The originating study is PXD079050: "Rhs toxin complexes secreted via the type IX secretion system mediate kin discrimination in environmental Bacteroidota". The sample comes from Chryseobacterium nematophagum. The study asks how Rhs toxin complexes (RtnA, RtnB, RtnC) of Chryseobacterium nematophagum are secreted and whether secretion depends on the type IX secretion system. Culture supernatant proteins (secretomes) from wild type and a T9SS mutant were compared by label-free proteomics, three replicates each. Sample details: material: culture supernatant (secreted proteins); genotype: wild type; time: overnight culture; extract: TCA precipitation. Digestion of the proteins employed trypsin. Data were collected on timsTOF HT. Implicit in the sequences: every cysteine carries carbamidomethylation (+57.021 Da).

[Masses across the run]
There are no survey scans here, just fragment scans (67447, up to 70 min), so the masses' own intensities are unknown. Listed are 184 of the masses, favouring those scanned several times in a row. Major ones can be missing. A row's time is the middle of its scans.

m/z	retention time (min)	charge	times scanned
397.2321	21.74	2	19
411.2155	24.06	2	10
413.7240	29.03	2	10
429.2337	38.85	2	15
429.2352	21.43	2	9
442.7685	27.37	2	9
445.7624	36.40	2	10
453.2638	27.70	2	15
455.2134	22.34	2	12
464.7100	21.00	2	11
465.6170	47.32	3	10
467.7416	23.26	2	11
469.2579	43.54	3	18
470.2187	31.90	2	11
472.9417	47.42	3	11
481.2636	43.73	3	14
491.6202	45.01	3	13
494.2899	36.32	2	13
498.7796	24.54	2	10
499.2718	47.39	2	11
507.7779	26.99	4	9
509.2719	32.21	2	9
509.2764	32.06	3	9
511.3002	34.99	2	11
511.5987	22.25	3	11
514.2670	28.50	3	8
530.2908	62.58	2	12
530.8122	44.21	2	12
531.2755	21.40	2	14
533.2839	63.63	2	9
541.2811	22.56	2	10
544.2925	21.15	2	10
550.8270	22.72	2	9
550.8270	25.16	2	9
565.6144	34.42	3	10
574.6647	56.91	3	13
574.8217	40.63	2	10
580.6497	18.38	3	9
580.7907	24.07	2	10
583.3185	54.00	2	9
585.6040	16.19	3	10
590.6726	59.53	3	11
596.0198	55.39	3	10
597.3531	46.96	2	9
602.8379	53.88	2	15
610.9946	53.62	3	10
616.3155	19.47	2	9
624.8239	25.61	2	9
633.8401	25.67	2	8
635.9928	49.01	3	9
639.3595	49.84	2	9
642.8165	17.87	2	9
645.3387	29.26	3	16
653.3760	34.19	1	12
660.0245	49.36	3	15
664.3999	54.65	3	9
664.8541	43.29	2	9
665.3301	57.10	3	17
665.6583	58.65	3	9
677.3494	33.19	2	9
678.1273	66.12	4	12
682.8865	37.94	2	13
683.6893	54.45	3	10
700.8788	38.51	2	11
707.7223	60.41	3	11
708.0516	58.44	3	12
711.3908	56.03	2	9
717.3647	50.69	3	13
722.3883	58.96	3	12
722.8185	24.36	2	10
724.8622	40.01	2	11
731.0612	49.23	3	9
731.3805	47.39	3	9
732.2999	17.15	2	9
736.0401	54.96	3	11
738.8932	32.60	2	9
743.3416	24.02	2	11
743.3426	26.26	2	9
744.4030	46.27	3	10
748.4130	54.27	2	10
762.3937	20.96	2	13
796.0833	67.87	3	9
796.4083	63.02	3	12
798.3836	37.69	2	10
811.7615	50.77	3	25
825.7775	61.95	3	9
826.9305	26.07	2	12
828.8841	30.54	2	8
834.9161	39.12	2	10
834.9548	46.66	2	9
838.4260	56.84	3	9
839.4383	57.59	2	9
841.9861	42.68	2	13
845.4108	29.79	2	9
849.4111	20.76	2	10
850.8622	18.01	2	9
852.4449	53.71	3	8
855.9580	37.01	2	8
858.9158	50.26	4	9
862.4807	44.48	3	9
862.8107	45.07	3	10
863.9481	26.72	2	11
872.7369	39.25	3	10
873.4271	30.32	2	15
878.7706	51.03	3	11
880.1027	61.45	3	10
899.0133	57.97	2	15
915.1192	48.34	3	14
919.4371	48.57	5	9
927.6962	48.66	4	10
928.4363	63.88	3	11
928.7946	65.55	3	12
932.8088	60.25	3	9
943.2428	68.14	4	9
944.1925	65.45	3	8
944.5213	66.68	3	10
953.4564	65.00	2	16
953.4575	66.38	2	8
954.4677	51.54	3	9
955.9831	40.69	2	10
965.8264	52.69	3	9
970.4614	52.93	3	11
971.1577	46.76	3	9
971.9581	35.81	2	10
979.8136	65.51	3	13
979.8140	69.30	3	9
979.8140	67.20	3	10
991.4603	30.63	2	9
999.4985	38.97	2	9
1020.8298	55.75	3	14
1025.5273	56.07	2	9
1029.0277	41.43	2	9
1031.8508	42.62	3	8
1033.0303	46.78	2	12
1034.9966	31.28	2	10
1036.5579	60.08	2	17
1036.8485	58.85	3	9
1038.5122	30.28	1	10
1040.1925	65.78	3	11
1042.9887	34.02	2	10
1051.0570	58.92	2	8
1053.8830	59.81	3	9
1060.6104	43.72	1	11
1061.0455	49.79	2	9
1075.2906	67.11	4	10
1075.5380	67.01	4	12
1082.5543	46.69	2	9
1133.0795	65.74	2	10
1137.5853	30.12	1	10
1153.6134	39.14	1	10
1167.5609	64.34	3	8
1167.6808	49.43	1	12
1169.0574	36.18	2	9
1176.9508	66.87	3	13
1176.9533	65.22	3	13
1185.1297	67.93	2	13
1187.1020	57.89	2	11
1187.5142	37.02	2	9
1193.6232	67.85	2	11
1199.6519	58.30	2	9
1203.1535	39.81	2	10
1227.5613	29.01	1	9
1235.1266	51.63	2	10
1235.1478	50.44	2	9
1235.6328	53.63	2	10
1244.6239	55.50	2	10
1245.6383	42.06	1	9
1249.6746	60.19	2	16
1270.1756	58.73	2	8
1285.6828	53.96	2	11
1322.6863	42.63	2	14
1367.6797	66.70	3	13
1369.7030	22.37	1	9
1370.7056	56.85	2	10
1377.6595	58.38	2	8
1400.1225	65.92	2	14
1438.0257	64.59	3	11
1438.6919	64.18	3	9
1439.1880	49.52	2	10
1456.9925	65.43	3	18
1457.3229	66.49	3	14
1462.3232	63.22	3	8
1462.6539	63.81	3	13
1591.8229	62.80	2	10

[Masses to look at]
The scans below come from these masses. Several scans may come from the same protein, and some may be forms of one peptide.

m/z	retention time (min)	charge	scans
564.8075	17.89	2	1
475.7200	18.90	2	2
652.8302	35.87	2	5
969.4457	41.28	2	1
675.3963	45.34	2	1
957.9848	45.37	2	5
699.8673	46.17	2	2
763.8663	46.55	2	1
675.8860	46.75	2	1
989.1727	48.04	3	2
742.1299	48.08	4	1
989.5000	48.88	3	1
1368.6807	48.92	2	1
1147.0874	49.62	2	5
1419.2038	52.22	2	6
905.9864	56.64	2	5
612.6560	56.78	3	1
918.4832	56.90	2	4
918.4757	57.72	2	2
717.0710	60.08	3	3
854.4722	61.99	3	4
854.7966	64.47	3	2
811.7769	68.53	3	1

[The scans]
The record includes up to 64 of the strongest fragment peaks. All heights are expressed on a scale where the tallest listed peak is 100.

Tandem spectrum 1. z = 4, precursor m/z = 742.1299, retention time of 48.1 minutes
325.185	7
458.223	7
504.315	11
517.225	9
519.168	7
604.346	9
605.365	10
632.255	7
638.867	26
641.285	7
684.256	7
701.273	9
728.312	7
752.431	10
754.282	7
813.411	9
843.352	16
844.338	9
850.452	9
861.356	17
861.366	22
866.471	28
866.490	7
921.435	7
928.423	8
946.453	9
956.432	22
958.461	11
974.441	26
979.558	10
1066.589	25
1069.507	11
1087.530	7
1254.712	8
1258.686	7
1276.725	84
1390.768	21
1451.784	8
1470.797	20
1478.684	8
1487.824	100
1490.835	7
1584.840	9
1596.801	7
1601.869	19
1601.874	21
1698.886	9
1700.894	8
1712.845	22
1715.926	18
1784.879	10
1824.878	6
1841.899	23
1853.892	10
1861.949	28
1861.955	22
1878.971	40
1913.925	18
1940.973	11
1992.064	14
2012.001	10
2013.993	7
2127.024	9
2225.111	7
Top candidate: AASIDNSSDLIYNNPNPISLNFTAASKK - almost certain, 99%
Peak annotations: y5+ 504.315, y6+ 605.365, y7+ 752.431, y8+ 866.471, y9+ 979.558, y10+ 1066.589, y12+ 1276.725, y12++ 638.867, y13+ 1390.768, y14+ 1487.824, y15+ 1601.869, y16+ 1715.926, y17+ 1878.971, y18+ 1992.064, b5+ 458.223, b9+ 861.356, b10+ 974.441, b11+ 1087.530, b14+ 1478.684, y14-NH3+ 1470.797, y15-NH3+ 1584.840, y16-NH3+ 1698.886, y17-NH3+ 1861.949, b4-H2O+ 325.185, b7-H2O+ 641.285, b8-H2O+ 728.312, b9-H2O+ 843.352, b9-NH3+ 844.338, b10-H2O+ 956.432, b11-H2O+ 1069.507, a10+ 946.453

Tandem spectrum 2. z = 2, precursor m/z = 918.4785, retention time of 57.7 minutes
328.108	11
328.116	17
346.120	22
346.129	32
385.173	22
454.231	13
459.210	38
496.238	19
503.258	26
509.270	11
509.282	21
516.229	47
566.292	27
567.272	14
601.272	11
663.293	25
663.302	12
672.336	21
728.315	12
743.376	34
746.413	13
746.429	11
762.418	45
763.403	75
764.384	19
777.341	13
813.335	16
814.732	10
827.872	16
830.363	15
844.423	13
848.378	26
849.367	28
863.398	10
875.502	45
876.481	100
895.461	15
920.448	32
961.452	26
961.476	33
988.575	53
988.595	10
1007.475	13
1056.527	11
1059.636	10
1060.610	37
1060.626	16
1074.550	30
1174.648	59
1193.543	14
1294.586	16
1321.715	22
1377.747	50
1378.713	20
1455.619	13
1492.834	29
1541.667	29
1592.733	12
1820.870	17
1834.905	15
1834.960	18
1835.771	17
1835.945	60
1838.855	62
Top candidate: DTEIGFNAILPVAANYK - almost certain, 99%
Peak annotations: y5+ 566.292, y7+ 762.418, y8+ 875.502, y9+ 988.575, y10+ 1059.636, y13+ 1377.747, b3+ 346.120, b4+ 459.210, b5+ 516.229, b6+ 663.302, b7+ 777.341, b8+ 848.378, b9+ 961.452, b10+ 1074.550, b3-H2O+ 328.116, b8-H2O+ 830.363, b10-H2O+ 1056.527, parent+ 1835.945

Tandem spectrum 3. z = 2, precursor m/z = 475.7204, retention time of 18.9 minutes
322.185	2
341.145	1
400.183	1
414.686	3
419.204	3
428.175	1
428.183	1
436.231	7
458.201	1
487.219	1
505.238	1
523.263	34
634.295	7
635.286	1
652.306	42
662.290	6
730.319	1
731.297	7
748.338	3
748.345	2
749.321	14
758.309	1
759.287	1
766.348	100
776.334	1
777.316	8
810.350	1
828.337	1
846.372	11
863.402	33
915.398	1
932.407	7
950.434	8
Top candidate: SPNESNFR - almost certain, 99%
Peak annotations: y2+ 322.185, y3+ 436.231, y4+ 523.263, y5+ 652.306, y6+ 766.348, y7+ 863.402, b4+ 428.175, y3-NH3+ 419.204, y5-H2O+ 634.295, y6-H2O+ 748.338, y6-NH3+ 749.321, y7-NH3+ 846.372, b7-H2O+ 758.309, a4+ 400.183, parent+ 950.434, internal-PNE 341.145

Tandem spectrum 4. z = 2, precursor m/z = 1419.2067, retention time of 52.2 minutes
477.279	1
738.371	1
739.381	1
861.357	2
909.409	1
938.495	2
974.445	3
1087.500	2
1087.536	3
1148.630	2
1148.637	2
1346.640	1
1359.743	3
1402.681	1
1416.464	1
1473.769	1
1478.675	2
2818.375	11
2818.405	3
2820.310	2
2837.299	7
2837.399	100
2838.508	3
Relative to scan 1, this peptide measures about 128.09 Da lighter. Recurring here: scan 1's b9+, b10+, b11+ and b14+. Shifted by that mass: scan 1's y8+ to 738.371 (y7+ here), y10+ to 938.495 (y9+ here), y12+ to 1148.630 (y11+ here), y15+ to 1473.769 (y14+ here).
Top candidate: AASIDNSSDLIYNNPNPISLNFTAASK - highly likely, 90%
Peak annotations: y7+ 738.371, y9+ 938.495, y11+ 1148.630, y14+ 1473.769, b9+ 861.357, b10+ 974.445, b11+ 1087.536, b14+ 1478.675, parent+ 2837.399

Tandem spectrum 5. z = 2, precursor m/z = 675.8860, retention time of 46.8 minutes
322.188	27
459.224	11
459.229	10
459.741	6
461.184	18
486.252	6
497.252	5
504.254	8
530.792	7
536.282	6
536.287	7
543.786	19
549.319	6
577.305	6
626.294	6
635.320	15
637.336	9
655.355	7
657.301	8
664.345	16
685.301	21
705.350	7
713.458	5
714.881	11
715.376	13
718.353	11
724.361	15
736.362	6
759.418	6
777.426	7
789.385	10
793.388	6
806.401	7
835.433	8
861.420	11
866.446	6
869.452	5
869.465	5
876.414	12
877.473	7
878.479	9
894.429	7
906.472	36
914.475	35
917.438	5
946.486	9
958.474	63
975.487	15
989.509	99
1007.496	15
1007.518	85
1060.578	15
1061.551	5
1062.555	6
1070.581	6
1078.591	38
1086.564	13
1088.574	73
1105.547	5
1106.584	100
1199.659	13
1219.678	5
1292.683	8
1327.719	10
Top candidate: LSAPAHSIQ[+0.9840]TVIL - almost certain, 99%
Peak annotations: b6+ 577.305, b7+ 664.345, b8+ 777.426, b9+ 906.472, b10+ 1007.518, b10++ 504.254, b11+ 1106.584, b12+ 1219.678, b8-H2O+ 759.418, b10-H2O+ 989.509, b11-H2O+ 1088.574, a6+ 549.319, a9+ 878.479, a11+ 1078.591, internal-PAHSIQ[+0.9840] 635.320

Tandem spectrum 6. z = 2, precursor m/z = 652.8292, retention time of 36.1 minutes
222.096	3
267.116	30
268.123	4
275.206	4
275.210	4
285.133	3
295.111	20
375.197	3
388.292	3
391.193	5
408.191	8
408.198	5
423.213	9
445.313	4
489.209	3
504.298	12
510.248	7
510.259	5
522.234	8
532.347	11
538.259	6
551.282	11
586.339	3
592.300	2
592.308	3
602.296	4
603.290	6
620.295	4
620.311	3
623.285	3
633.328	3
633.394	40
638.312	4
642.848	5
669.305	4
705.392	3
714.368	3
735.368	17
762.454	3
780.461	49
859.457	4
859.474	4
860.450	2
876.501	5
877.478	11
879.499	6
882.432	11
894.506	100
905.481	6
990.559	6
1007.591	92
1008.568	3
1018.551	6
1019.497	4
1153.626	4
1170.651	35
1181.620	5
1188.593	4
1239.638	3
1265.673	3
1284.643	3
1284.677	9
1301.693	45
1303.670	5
Top candidate: VWHFPSPGSYK - highly likely, 90%
Peak annotations: y5+ 551.282, y6+ 638.312, y7+ 735.368, y8+ 882.432, y9+ 1019.497, y9++ 510.248, y10++ 603.290, b3+ 423.213, y6-H2O+ 620.311

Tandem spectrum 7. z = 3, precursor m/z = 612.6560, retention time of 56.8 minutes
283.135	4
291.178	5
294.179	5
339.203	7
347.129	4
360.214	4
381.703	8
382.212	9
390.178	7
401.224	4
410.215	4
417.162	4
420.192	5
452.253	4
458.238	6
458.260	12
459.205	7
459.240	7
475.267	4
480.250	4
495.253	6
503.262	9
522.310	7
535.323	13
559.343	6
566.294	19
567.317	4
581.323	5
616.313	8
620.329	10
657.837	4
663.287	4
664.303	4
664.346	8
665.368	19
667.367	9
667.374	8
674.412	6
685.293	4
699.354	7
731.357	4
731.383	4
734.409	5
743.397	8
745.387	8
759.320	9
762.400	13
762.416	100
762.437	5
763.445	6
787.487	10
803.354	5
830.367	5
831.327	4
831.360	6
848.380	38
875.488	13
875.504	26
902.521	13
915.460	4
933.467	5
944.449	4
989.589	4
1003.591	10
Same neutral mass as scan 2, at another charge. The peaks in common include that scan's b4+, b6+, b8+, y5+, y7+ and y8+.
Top candidate: DTEIGFNAILPVAANYK - almost certain, 99%
Peak annotations: y4+ 495.253, y5+ 566.294, y6+ 665.368, y7+ 762.416, y8+ 875.504, b4+ 459.205, b6+ 663.287, b8+ 848.380, y7-NH3+ 745.387, b7-H2O+ 759.320, b8-H2O+ 830.367, b8-NH3+ 831.360, b9-NH3+ 944.449, internal-PVAA 339.203, internal-GFNA 390.178, internal-PVAANY 616.313

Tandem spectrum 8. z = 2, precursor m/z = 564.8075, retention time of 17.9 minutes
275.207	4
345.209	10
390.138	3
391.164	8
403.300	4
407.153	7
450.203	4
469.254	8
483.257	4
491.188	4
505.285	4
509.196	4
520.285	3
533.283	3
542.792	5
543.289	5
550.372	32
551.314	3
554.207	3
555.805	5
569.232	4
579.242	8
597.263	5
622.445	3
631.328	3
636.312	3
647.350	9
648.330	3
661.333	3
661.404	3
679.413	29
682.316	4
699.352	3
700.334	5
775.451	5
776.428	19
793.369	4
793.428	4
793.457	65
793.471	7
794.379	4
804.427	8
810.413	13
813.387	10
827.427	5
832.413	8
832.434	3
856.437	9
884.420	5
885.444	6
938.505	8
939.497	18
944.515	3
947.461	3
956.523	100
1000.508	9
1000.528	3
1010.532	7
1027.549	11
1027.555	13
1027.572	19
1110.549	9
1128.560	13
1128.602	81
Top candidate: TAYNEFKKK - almost certain, 99%
Peak annotations: y2+ 275.207, y3+ 403.300, y4+ 550.372, y5+ 679.413, y6+ 793.457, y7+ 956.523, y8+ 1027.555, b4+ 450.203, b5+ 579.242, y5-H2O+ 661.404, y6-H2O+ 775.451, y6-NH3+ 776.428, y7-H2O+ 938.505, y7-NH3+ 939.497, y8-NH3+ 1010.532, y8-H2O++ 505.285, parent-H2O++ 555.805, parent+ 1128.602, internal-NEF 391.164, internal-YNE 407.153

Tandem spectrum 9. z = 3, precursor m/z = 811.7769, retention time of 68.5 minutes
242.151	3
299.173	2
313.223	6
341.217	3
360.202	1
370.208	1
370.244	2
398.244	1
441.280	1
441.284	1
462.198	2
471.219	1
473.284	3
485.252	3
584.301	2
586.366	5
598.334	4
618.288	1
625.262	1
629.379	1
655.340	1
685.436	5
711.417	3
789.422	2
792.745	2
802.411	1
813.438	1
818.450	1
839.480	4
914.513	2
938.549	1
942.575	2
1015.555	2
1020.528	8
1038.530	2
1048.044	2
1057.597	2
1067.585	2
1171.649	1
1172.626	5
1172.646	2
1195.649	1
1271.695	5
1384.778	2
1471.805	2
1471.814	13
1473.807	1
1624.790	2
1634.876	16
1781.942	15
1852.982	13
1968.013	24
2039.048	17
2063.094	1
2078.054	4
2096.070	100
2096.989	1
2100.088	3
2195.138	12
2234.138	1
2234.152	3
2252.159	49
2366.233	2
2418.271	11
Top candidate: ALNAPIDELTSLQEVQILYFR - highly likely, 90%
Peak annotations: y3+ 485.252, y4+ 598.334, y5+ 711.417, y6+ 839.480, y7+ 938.549, y8+ 1067.585, y9+ 1195.649, b3+ 299.173, b4+ 370.208, b10+ 1038.530, y20-H2O++ 1172.626, b10-H2O+ 1020.528
Likely co-fragmented peptide: ALGVGADAFYSLVDNEKVIIQGR (3+), giving b3+ 242.151, b4+ 341.217, y3+ 360.202, y4+ 473.284, b7+ 584.301, y5+ 586.366, b8+ 655.340, y6+ 685.436, b9+ 802.411, y8+ 942.575, y10+ 1171.649

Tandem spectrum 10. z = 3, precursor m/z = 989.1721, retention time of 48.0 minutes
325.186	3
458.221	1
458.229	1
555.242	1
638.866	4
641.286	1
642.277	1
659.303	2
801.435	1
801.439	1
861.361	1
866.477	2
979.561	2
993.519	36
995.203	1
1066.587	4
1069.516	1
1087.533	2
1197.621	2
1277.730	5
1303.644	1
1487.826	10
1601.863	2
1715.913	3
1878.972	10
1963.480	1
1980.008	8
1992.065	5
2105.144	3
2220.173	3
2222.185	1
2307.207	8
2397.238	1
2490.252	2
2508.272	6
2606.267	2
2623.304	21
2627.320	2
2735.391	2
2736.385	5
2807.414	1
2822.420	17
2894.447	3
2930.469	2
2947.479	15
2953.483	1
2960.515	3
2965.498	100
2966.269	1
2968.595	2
Same neutral mass as scan 1, at another charge and at about the same time. The peaks in common include that scan's y9+, y10+, y12++, y14+, y15+, y16+, y17+ and y18+.
Top candidate: AASIDNSSDLIYNNPNPISLNFTAASKK - almost certain, 99%
Peak annotations: y8+ 866.477, y9+ 979.561, y10+ 1066.587, y12++ 638.866, y14+ 1487.826, y15+ 1601.863, y15++ 801.435, y16+ 1715.913, y17+ 1878.972, y18+ 1992.065, y19+ 2105.144, y20+ 2220.173, y21+ 2307.207, y22++ 1197.621, y23+ 2508.272, y24+ 2623.304, y25+ 2736.385, y27+ 2894.447, b5+ 458.221, b7+ 659.303, b9+ 861.361, b11+ 1087.533, y23-H2O+ 2490.252, y24-NH3+ 2606.267, y24-NH3++ 1303.644, b4-H2O+ 325.186, b6-NH3+ 555.242, b7-H2O+ 641.286, b7-NH3+ 642.277, b11-H2O+ 1069.516, parent+ 2965.498

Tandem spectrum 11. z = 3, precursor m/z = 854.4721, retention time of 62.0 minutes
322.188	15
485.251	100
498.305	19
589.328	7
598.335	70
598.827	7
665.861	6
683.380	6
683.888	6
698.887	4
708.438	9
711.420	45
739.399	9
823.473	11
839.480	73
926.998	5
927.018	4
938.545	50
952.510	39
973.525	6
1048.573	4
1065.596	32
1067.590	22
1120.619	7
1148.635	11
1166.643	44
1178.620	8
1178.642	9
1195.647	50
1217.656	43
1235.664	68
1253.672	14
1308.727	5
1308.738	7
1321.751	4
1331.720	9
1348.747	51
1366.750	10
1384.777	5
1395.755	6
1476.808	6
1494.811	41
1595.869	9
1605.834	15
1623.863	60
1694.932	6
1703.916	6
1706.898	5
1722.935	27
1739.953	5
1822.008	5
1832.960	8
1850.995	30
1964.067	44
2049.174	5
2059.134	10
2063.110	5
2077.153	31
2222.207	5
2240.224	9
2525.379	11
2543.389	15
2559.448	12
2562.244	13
Compared with scan 9, the neutral mass is about 128.09 Da heavier. The peaks in common include that scan's y3+, y4+, y5+, y6+, y7+, y8+ and y9+. Moved by the same mass: scan 9's b4+ to 498.305 (b5+ here).
Top candidate: KALNAPIDELTSLQEVQILYFR - almost certain, 99%
Peak annotations: y2+ 322.188, y3+ 485.251, y4+ 598.335, y5+ 711.420, y6+ 839.480, y7+ 938.545, y8+ 1067.590, y9+ 1195.647, y10+ 1308.727, y11+ 1395.755, b5+ 498.305, b7+ 708.438, b8+ 823.473, b9+ 952.510, b10+ 1065.596, b11+ 1166.643, b12+ 1253.672, b13+ 1366.750, b13++ 683.888, b14+ 1494.811, b15+ 1623.863, b16+ 1722.935, b17+ 1850.995, b18+ 1964.067, b19+ 2077.153, b20+ 2240.224, b20++ 1120.619, y9-NH3+ 1178.620, y9-H2O++ 589.328, b10-NH3+ 1048.573, b11-H2O+ 1148.635, b12-H2O+ 1235.664, b13-H2O+ 1348.747, b14-H2O+ 1476.808, b14-NH3++ 739.399, b15-H2O+ 1605.834, b17-H2O+ 1832.960, b18-H2O++ 973.525, b19-H2O+ 2059.134, b20-H2O+ 2222.207, a15+ 1595.869, a16+ 1694.932, a19+ 2049.174

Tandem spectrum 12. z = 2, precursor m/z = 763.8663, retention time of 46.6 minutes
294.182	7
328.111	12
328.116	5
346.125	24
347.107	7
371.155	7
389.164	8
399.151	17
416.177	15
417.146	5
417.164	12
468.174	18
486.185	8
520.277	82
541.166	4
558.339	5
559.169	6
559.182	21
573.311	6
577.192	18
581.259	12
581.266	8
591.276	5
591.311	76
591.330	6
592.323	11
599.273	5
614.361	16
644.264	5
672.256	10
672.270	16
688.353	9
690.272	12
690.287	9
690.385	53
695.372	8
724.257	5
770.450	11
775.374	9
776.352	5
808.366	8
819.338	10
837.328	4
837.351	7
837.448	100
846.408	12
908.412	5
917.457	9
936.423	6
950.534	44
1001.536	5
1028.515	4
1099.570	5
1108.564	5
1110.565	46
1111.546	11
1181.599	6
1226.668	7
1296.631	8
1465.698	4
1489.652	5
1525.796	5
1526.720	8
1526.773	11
Top candidate: ETDACIFVAPEFK - almost certain, 99%
Peak annotations: y2+ 294.182, y4+ 520.277, y5+ 591.311, y6+ 690.385, y7+ 837.448, y8+ 950.534, y9+ 1110.565, y10+ 1181.599, y11+ 1296.631, b3+ 346.125, b4+ 417.164, b5+ 577.192, b6+ 690.272, b7+ 837.351, b8+ 936.423, y5-H2O+ 573.311, b3-H2O+ 328.116, b4-H2O+ 399.151, b5-H2O+ 559.182, b6-H2O+ 672.270, b7-H2O+ 819.338, a4+ 389.164, parent+ 1526.720

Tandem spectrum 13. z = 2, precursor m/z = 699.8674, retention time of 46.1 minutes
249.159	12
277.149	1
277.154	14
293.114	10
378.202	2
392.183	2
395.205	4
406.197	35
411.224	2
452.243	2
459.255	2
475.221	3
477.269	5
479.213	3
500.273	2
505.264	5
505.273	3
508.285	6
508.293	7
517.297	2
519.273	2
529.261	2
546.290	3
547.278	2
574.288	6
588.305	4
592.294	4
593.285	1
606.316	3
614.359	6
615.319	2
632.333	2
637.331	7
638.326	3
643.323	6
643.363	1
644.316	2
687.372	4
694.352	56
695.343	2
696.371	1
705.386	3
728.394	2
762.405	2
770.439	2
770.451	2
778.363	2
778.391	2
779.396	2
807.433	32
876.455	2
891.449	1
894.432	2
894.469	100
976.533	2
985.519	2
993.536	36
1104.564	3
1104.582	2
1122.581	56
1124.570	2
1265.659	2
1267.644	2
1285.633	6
Top candidate: IYEVSLGELYGR - almost certain, 99%
Peak annotations: y3+ 395.205, y4+ 508.285, y5+ 637.331, y6+ 694.352, y7+ 807.433, y8+ 894.469, y9+ 993.536, y10+ 1122.581, y11+ 1285.633, y11++ 643.323, b2+ 277.154, b3+ 406.197, b4+ 505.264, b5+ 592.294, b6+ 705.386, b7+ 762.405, b8+ 891.449, y8-H2O+ 876.455, y10-H2O+ 1104.564, y11-H2O+ 1267.644, b5-H2O+ 574.288, b6-H2O+ 687.372, a2+ 249.159, a3+ 378.202, a4+ 477.269, internal-YE 293.114, internal-YEV 392.183, internal-YEVS 479.213

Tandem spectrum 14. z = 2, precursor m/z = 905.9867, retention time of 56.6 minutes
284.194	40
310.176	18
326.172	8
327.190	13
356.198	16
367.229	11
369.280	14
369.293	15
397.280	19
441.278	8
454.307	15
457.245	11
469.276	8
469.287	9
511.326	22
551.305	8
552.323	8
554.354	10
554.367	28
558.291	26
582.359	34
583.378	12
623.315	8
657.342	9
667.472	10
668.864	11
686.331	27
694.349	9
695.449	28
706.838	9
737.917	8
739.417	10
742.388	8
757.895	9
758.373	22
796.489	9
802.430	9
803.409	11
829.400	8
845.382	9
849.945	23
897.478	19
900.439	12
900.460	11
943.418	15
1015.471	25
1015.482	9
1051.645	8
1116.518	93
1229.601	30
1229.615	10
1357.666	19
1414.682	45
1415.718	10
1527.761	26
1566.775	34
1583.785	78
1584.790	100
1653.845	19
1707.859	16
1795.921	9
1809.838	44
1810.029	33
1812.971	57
Top candidate: LIGIGGAITDAAAETFYK - almost certain, 99%
Peak annotations: y2+ 310.176, y3+ 457.245, y4+ 558.291, y6+ 758.373, y7+ 829.400, y8+ 900.439, y9+ 1015.471, y10+ 1116.518, y11+ 1229.601, y13+ 1357.666, y14+ 1414.682, y15+ 1527.761, y16+ 1584.790, b3+ 284.194, b4+ 397.280, b5+ 454.307, b6+ 511.326, b7+ 582.359, b8+ 695.449, b9+ 796.489, y16-H2O+ 1566.775, a7+ 554.367, parent-NH3++ 897.478

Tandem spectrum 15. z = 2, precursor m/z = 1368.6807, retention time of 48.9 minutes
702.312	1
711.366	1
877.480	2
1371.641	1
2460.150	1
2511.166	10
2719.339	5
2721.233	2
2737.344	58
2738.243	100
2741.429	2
Top candidate: LLPTGNDPQYVLTGEM[+15.9949]NGCSLIVTK - about even, 60%
Peak annotations: y8+ 877.480, b7+ 711.366

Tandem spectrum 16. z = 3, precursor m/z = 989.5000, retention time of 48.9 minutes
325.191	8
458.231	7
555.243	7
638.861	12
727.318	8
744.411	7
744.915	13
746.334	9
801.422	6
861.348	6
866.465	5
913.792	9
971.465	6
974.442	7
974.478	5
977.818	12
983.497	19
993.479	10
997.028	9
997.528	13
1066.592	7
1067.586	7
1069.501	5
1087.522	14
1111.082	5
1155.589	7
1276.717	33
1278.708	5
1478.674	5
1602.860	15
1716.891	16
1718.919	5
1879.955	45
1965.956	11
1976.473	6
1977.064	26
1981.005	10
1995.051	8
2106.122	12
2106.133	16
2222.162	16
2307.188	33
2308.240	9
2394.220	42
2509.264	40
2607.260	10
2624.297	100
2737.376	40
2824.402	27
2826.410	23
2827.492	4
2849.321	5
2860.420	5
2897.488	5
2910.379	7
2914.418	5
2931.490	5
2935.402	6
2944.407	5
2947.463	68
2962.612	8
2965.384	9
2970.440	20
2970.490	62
Against scan 10, this peptide measures about 0.98 Da heavier. The peaks in common include that scan's b5+, b9+, b11+, y8+, y10+ and y12++. Shifted by that mass: scan 10's y15+ to 1602.860, y16+ to 1716.891, y17+ to 1879.955, y19+ to 2106.122, y23+ to 2509.264.
Top candidate: AASIDNSSDLIYNNPN[+0.9840]PISLNFTAASKK - more likely than not, 80%; or AASIDNSSDLIYNN[+0.9840]PNPISLNFTAASKK - less likely, 10%; or AASIDNSSDLIYN[+0.9840]NPNPISLNFTAASKK - less likely, 5%
Same sequence; the site is what is uncertain.
Peak annotations (best match): y8+ 866.465, y10+ 1066.592, y12+ 1276.717, y12++ 638.861, y14++ 744.915, y15+ 1602.860, y16+ 1716.891, y17+ 1879.955, y18++ 997.028, y19+ 2106.122, y20++ 1111.082, y23+ 2509.264, y24+ 2624.297, y25+ 2737.376, y26+ 2824.402, b5+ 458.231, b8+ 746.334, b9+ 861.348, b10+ 974.442, b11+ 1087.522, b14+ 1478.674, y24-NH3+ 2607.260, b4-H2O+ 325.191, b6-NH3+ 555.243, b11-H2O+ 1069.501, parent-H2O+++ 983.497, y18++ 13C 997.528, y10+ 13C 1067.586

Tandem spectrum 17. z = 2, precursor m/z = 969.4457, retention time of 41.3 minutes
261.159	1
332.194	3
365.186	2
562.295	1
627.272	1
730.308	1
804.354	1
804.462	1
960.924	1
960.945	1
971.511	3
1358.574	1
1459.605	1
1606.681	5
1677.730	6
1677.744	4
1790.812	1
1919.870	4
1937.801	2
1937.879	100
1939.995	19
Top candidate: FLAFTEGCKEQFDMSK - highly likely, 90%
Peak annotations: y3+ 365.186, y5+ 627.272, y11+ 1358.574, y12+ 1459.605, y12++ 730.308, y13+ 1606.681, y14+ 1677.730, y15+ 1790.812, b2+ 261.159, b3+ 332.194, b5-H2O+ 562.295, parent-NH3++ 960.924, parent+ 1937.879

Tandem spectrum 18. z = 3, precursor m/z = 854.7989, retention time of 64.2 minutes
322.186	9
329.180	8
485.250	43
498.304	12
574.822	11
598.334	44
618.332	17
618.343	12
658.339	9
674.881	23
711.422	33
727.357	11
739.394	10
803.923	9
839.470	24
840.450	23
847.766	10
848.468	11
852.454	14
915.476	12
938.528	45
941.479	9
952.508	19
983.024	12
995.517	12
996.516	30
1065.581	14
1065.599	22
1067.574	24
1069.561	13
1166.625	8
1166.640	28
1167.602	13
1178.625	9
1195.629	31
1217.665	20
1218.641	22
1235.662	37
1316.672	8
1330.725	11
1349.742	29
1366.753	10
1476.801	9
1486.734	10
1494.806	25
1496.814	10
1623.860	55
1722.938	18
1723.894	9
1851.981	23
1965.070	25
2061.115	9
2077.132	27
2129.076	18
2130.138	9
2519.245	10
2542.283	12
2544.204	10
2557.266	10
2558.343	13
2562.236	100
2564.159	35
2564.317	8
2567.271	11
Top candidate: KALNAPIDELTSLQEVQILYFR selected as M+1 - highly likely, 90%
Peak annotations: y2+ 322.186, y3+ 485.250, y4+ 598.334, y5+ 711.422, y6+ 839.470, y7+ 938.528, y8+ 1067.574, y9+ 1195.629, y12+ 1496.814, b5+ 498.304, b9+ 952.508, b10+ 1065.599, b11+ 1166.640, b13+ 1366.753, b14+ 1494.806, b15+ 1623.860, b16+ 1722.938, b19+ 2077.132, y9-NH3+ 1178.625, b11-H2O++ 574.822, b12-H2O+ 1235.662, b12-H2O++ 618.332, b13-NH3+ 1349.742, b13-H2O++ 674.881, b14-H2O+ 1476.801, b14-NH3++ 739.394, b15-NH3++ 803.923, parent-H2O+++ 848.468, internal-SLQ 329.180

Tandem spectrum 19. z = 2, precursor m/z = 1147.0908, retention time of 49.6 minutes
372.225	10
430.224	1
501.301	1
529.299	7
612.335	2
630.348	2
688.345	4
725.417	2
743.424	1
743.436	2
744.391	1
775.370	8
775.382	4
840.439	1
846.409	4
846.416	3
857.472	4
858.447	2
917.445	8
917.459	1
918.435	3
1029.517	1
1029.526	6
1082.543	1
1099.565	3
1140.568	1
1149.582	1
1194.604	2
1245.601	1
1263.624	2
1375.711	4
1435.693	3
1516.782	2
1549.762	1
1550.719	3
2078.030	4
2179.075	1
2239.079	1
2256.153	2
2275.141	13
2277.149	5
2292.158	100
Top candidate: unknown
Seems to contain ions of: ITSQVTLNGNAYIAASGCVPQK (2+), giving y3+ 372.225, b5+ 529.299, b6+ 630.348, y6+ 688.345, y7+ 775.382, y8+ 846.416, b8+ 857.472, y9+ 917.445, y14+ 1435.693, y20+ 2078.030, y21+ 2179.075

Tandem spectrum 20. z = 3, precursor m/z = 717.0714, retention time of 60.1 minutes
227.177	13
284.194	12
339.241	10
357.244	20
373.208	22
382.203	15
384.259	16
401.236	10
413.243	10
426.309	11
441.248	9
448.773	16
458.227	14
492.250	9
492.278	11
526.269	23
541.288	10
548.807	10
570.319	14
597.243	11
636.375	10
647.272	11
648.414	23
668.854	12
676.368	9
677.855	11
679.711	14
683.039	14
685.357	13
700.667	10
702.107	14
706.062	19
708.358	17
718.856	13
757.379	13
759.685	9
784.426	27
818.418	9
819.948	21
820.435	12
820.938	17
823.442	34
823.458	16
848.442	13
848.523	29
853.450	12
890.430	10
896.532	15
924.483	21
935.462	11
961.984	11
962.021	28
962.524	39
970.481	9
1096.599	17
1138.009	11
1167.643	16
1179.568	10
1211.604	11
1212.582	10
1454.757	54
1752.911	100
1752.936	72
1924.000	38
Against scan 14, the neutral mass is about 338.23 Da heavier. Recurring here: that scan's b3+. Moved by the same mass: scan 14's y2+ to 648.414 (y5+ here), y4+ to 896.532 (y7+ here), y6+ to 1096.599 (y9+ here), y7+ to 1167.643 (y10+ here), y10+ to 1454.757 (y13+ here).
Top candidate: LIGIGGAITDAAAETFYKLPK - almost certain, 99%
Peak annotations: y3+ 357.244, y5+ 648.414, y7+ 896.532, y7++ 448.773, y9+ 1096.599, y9++ 548.807, y10+ 1167.643, y13+ 1454.757, y14++ 784.426, y15++ 819.948, y16++ 848.442, y17+ 1752.911, y19++ 962.021, b2+ 227.177, b3+ 284.194, y3-H2O+ 339.241, y12-NH3++ 668.854, y18-H2O++ 924.483, y19++ 13C 962.524

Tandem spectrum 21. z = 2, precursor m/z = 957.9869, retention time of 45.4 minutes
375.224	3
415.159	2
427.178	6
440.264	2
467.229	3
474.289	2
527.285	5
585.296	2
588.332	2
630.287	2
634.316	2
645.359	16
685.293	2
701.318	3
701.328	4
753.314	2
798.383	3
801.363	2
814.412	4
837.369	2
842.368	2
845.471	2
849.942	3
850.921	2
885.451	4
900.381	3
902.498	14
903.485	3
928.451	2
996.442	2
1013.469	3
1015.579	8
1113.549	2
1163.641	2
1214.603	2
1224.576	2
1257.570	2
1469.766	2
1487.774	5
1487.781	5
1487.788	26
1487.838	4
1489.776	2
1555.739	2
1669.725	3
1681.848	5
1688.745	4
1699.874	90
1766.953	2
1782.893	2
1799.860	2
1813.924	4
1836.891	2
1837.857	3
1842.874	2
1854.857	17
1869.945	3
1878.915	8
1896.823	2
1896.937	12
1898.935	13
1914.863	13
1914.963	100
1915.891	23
Top candidate: TNPN[+0.9840]PNNFLGTVGNVEVK - about even, 60%; or TN[+0.9840]PNPNNFLGTVGNVEVK - less likely, 35%
Same sequence; the site is what is uncertain.
Peak annotations (best match): y3+ 375.224, y4+ 474.289, y5+ 588.332, y6+ 645.359, y8+ 845.471, y9+ 902.498, y10+ 1015.579, y14+ 1487.788, y16+ 1699.874, y17+ 1813.924, b7+ 753.314, b8+ 900.381, b9+ 1013.469, y14-H2O+ 1469.766, y16-H2O+ 1681.848, b9-NH3+ 996.442, parent+ 1914.963, internal-PN[+0.9840]PNNF 685.293

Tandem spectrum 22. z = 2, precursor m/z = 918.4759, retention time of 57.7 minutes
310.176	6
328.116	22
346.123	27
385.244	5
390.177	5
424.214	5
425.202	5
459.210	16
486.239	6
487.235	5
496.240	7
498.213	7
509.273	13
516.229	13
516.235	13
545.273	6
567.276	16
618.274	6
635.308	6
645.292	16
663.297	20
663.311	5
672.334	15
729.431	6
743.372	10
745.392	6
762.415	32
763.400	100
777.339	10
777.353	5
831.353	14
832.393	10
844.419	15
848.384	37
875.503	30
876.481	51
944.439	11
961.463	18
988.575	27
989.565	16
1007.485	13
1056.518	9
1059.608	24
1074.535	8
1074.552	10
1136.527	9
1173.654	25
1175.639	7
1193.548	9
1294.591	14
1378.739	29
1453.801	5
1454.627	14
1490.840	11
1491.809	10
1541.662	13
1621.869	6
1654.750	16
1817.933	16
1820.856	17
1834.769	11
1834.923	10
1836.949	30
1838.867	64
The same precursor as scan 2 and at about the same time. The peaks in common include that scan's b6+, b7+, b8+, b9+, b10+, y7+, y8+ and y9+.
Top candidate: DTEIGFNAILPVAANYK - almost certain, 99%
Peak annotations: y2+ 310.176, y3+ 424.214, y7+ 762.415, y8+ 875.503, y9+ 988.575, y10+ 1059.608, y11+ 1173.654, y14+ 1490.840, b3+ 346.123, b4+ 459.210, b5+ 516.229, b6+ 663.297, b7+ 777.339, b8+ 848.384, b9+ 961.463, b10+ 1074.552, y7-NH3+ 745.392, b3-H2O+ 328.116, b5-H2O+ 498.213, b6-H2O+ 645.292, b8-NH3+ 831.353, b9-NH3+ 944.439, b10-H2O+ 1056.518, a6+ 635.308, internal-GFNA 390.177

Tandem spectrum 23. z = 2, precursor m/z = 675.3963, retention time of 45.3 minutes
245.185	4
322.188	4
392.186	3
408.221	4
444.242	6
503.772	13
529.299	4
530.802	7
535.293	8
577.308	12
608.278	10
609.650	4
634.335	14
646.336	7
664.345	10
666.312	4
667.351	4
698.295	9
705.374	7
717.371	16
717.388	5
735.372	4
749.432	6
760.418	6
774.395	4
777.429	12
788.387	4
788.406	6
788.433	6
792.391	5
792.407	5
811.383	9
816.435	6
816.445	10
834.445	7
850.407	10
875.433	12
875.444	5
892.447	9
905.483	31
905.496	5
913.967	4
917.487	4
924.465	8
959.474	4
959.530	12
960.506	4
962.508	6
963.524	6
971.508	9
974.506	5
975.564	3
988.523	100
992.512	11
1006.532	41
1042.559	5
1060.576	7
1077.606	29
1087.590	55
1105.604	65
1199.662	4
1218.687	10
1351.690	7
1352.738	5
Relative to scan 5, this peptide measures about 0.98 Da lighter. The peaks in common include that scan's b6+, b7+ and b8+. Moved by the same mass, divided by the ion's charge: scan 5's b9+ to 905.483, b10+ to 1006.532, b10++ to 503.772, b11+ to 1105.604, b12+ to 1218.687.
Top candidate: LSAPAHSIQTVIL - almost certain, 99%
Peak annotations: y2+ 245.185, b6+ 577.308, b7+ 664.345, b8+ 777.429, b9+ 905.483, b10+ 1006.532, b10++ 503.772, b11+ 1105.604, b12+ 1218.687, y10-H2O++ 530.802, b7-H2O+ 646.336, b9-H2O++ 444.242, b10-H2O+ 988.523, b11-H2O+ 1087.590, a8+ 749.432, a11+ 1077.606, internal-PAHSIQ 634.335

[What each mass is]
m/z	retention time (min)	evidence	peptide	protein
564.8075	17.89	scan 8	TAYNEFKKK	Uncharacterized protein (A0A3M7L6F0)
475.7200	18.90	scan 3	SPNESNFR	Uncharacterized protein (A0A3M7L6F0)
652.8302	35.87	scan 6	VWHFPSPGSYK	Uncharacterized protein (A0A3M7L6F0)
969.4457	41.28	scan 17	FLAFTEGCKEQFDMSK	Glycosyl hydrolase (A0A3M7TL98)
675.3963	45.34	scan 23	LSAPAHSIQTVIL	Glycosyl hydrolase (A0A3M7TL98)
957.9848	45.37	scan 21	TNPN[+0.9840]PNNFLGTVGNVEVK (site uncertain)	Uncharacterized protein (A0A3M7L6F0)
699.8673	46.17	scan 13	IYEVSLGELYGR	Glycosyl hydrolase (A0A3M7TL98)
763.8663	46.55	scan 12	ETDACIFVAPEFK	Glycosyl hydrolase (A0A3M7TL98)
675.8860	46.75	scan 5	LSAPAHSIQ[+0.9840]TVIL	Glycosyl hydrolase (A0A3M7TL98)
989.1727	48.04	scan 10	AASIDNSSDLIYNNPNPISLNFTAASKK	Uncharacterized protein (A0A3M7L6F0)
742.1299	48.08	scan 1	AASIDNSSDLIYNNPNPISLNFTAASKK	Uncharacterized protein (A0A3M7L6F0)
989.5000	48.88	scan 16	AASIDNSSDLIYNNPN[+0.9840]PISLNFTAASKK (site uncertain)	Uncharacterized protein (A0A3M7L6F0)
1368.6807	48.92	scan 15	LLPTGNDPQYVLTGEM[+15.9949]NGCSLIVTK (uncertain)	Uncharacterized protein (A0A3M7L6F0), if the peptide is right
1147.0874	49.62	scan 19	unlabelled	-
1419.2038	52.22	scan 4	AASIDNSSDLIYNNPNPISLNFTAASK	Uncharacterized protein (A0A3M7L6F0)
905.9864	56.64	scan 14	LIGIGGAITDAAAETFYK	Glycosyl hydrolase (A0A3M7TL98)
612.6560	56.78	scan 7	DTEIGFNAILPVAANYK	Uncharacterized protein (A0A3M7L6F0)
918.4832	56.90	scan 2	DTEIGFNAILPVAANYK	Uncharacterized protein (A0A3M7L6F0)
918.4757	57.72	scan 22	DTEIGFNAILPVAANYK	Uncharacterized protein (A0A3M7L6F0)
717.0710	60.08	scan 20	LIGIGGAITDAAAETFYKLPK	Glycosyl hydrolase (A0A3M7TL98)
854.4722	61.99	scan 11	KALNAPIDELTSLQEVQILYFR	Uncharacterized protein (A0A3M7L6F0)
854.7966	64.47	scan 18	KALNAPIDELTSLQEVQILYFR selected as M+1	Uncharacterized protein (A0A3M7L6F0)
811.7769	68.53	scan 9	ALNAPIDELTSLQEVQILYFR	Uncharacterized protein (A0A3M7L6F0)

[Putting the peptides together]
- Scans 1, 2, 3, 4, 6, 7, 8, 9, 10, 11, 16, 18, 21 and 22: 9 peptides of Uncharacterized protein (D1632_11755, A0A3M7L6F0). These scans cover residues 39-104, 125-142 and 168-195 of its 278 residues. Scan 15 may belong here too.
- Scans 5, 12, 13, 14, 17, 20 and 23: 6 peptides of Glycosyl hydrolase (D1631_10205, A0A3M7TL98). These scans cover residues 62-74, 78-98, 327-354 and 469-481 of its 481 residues.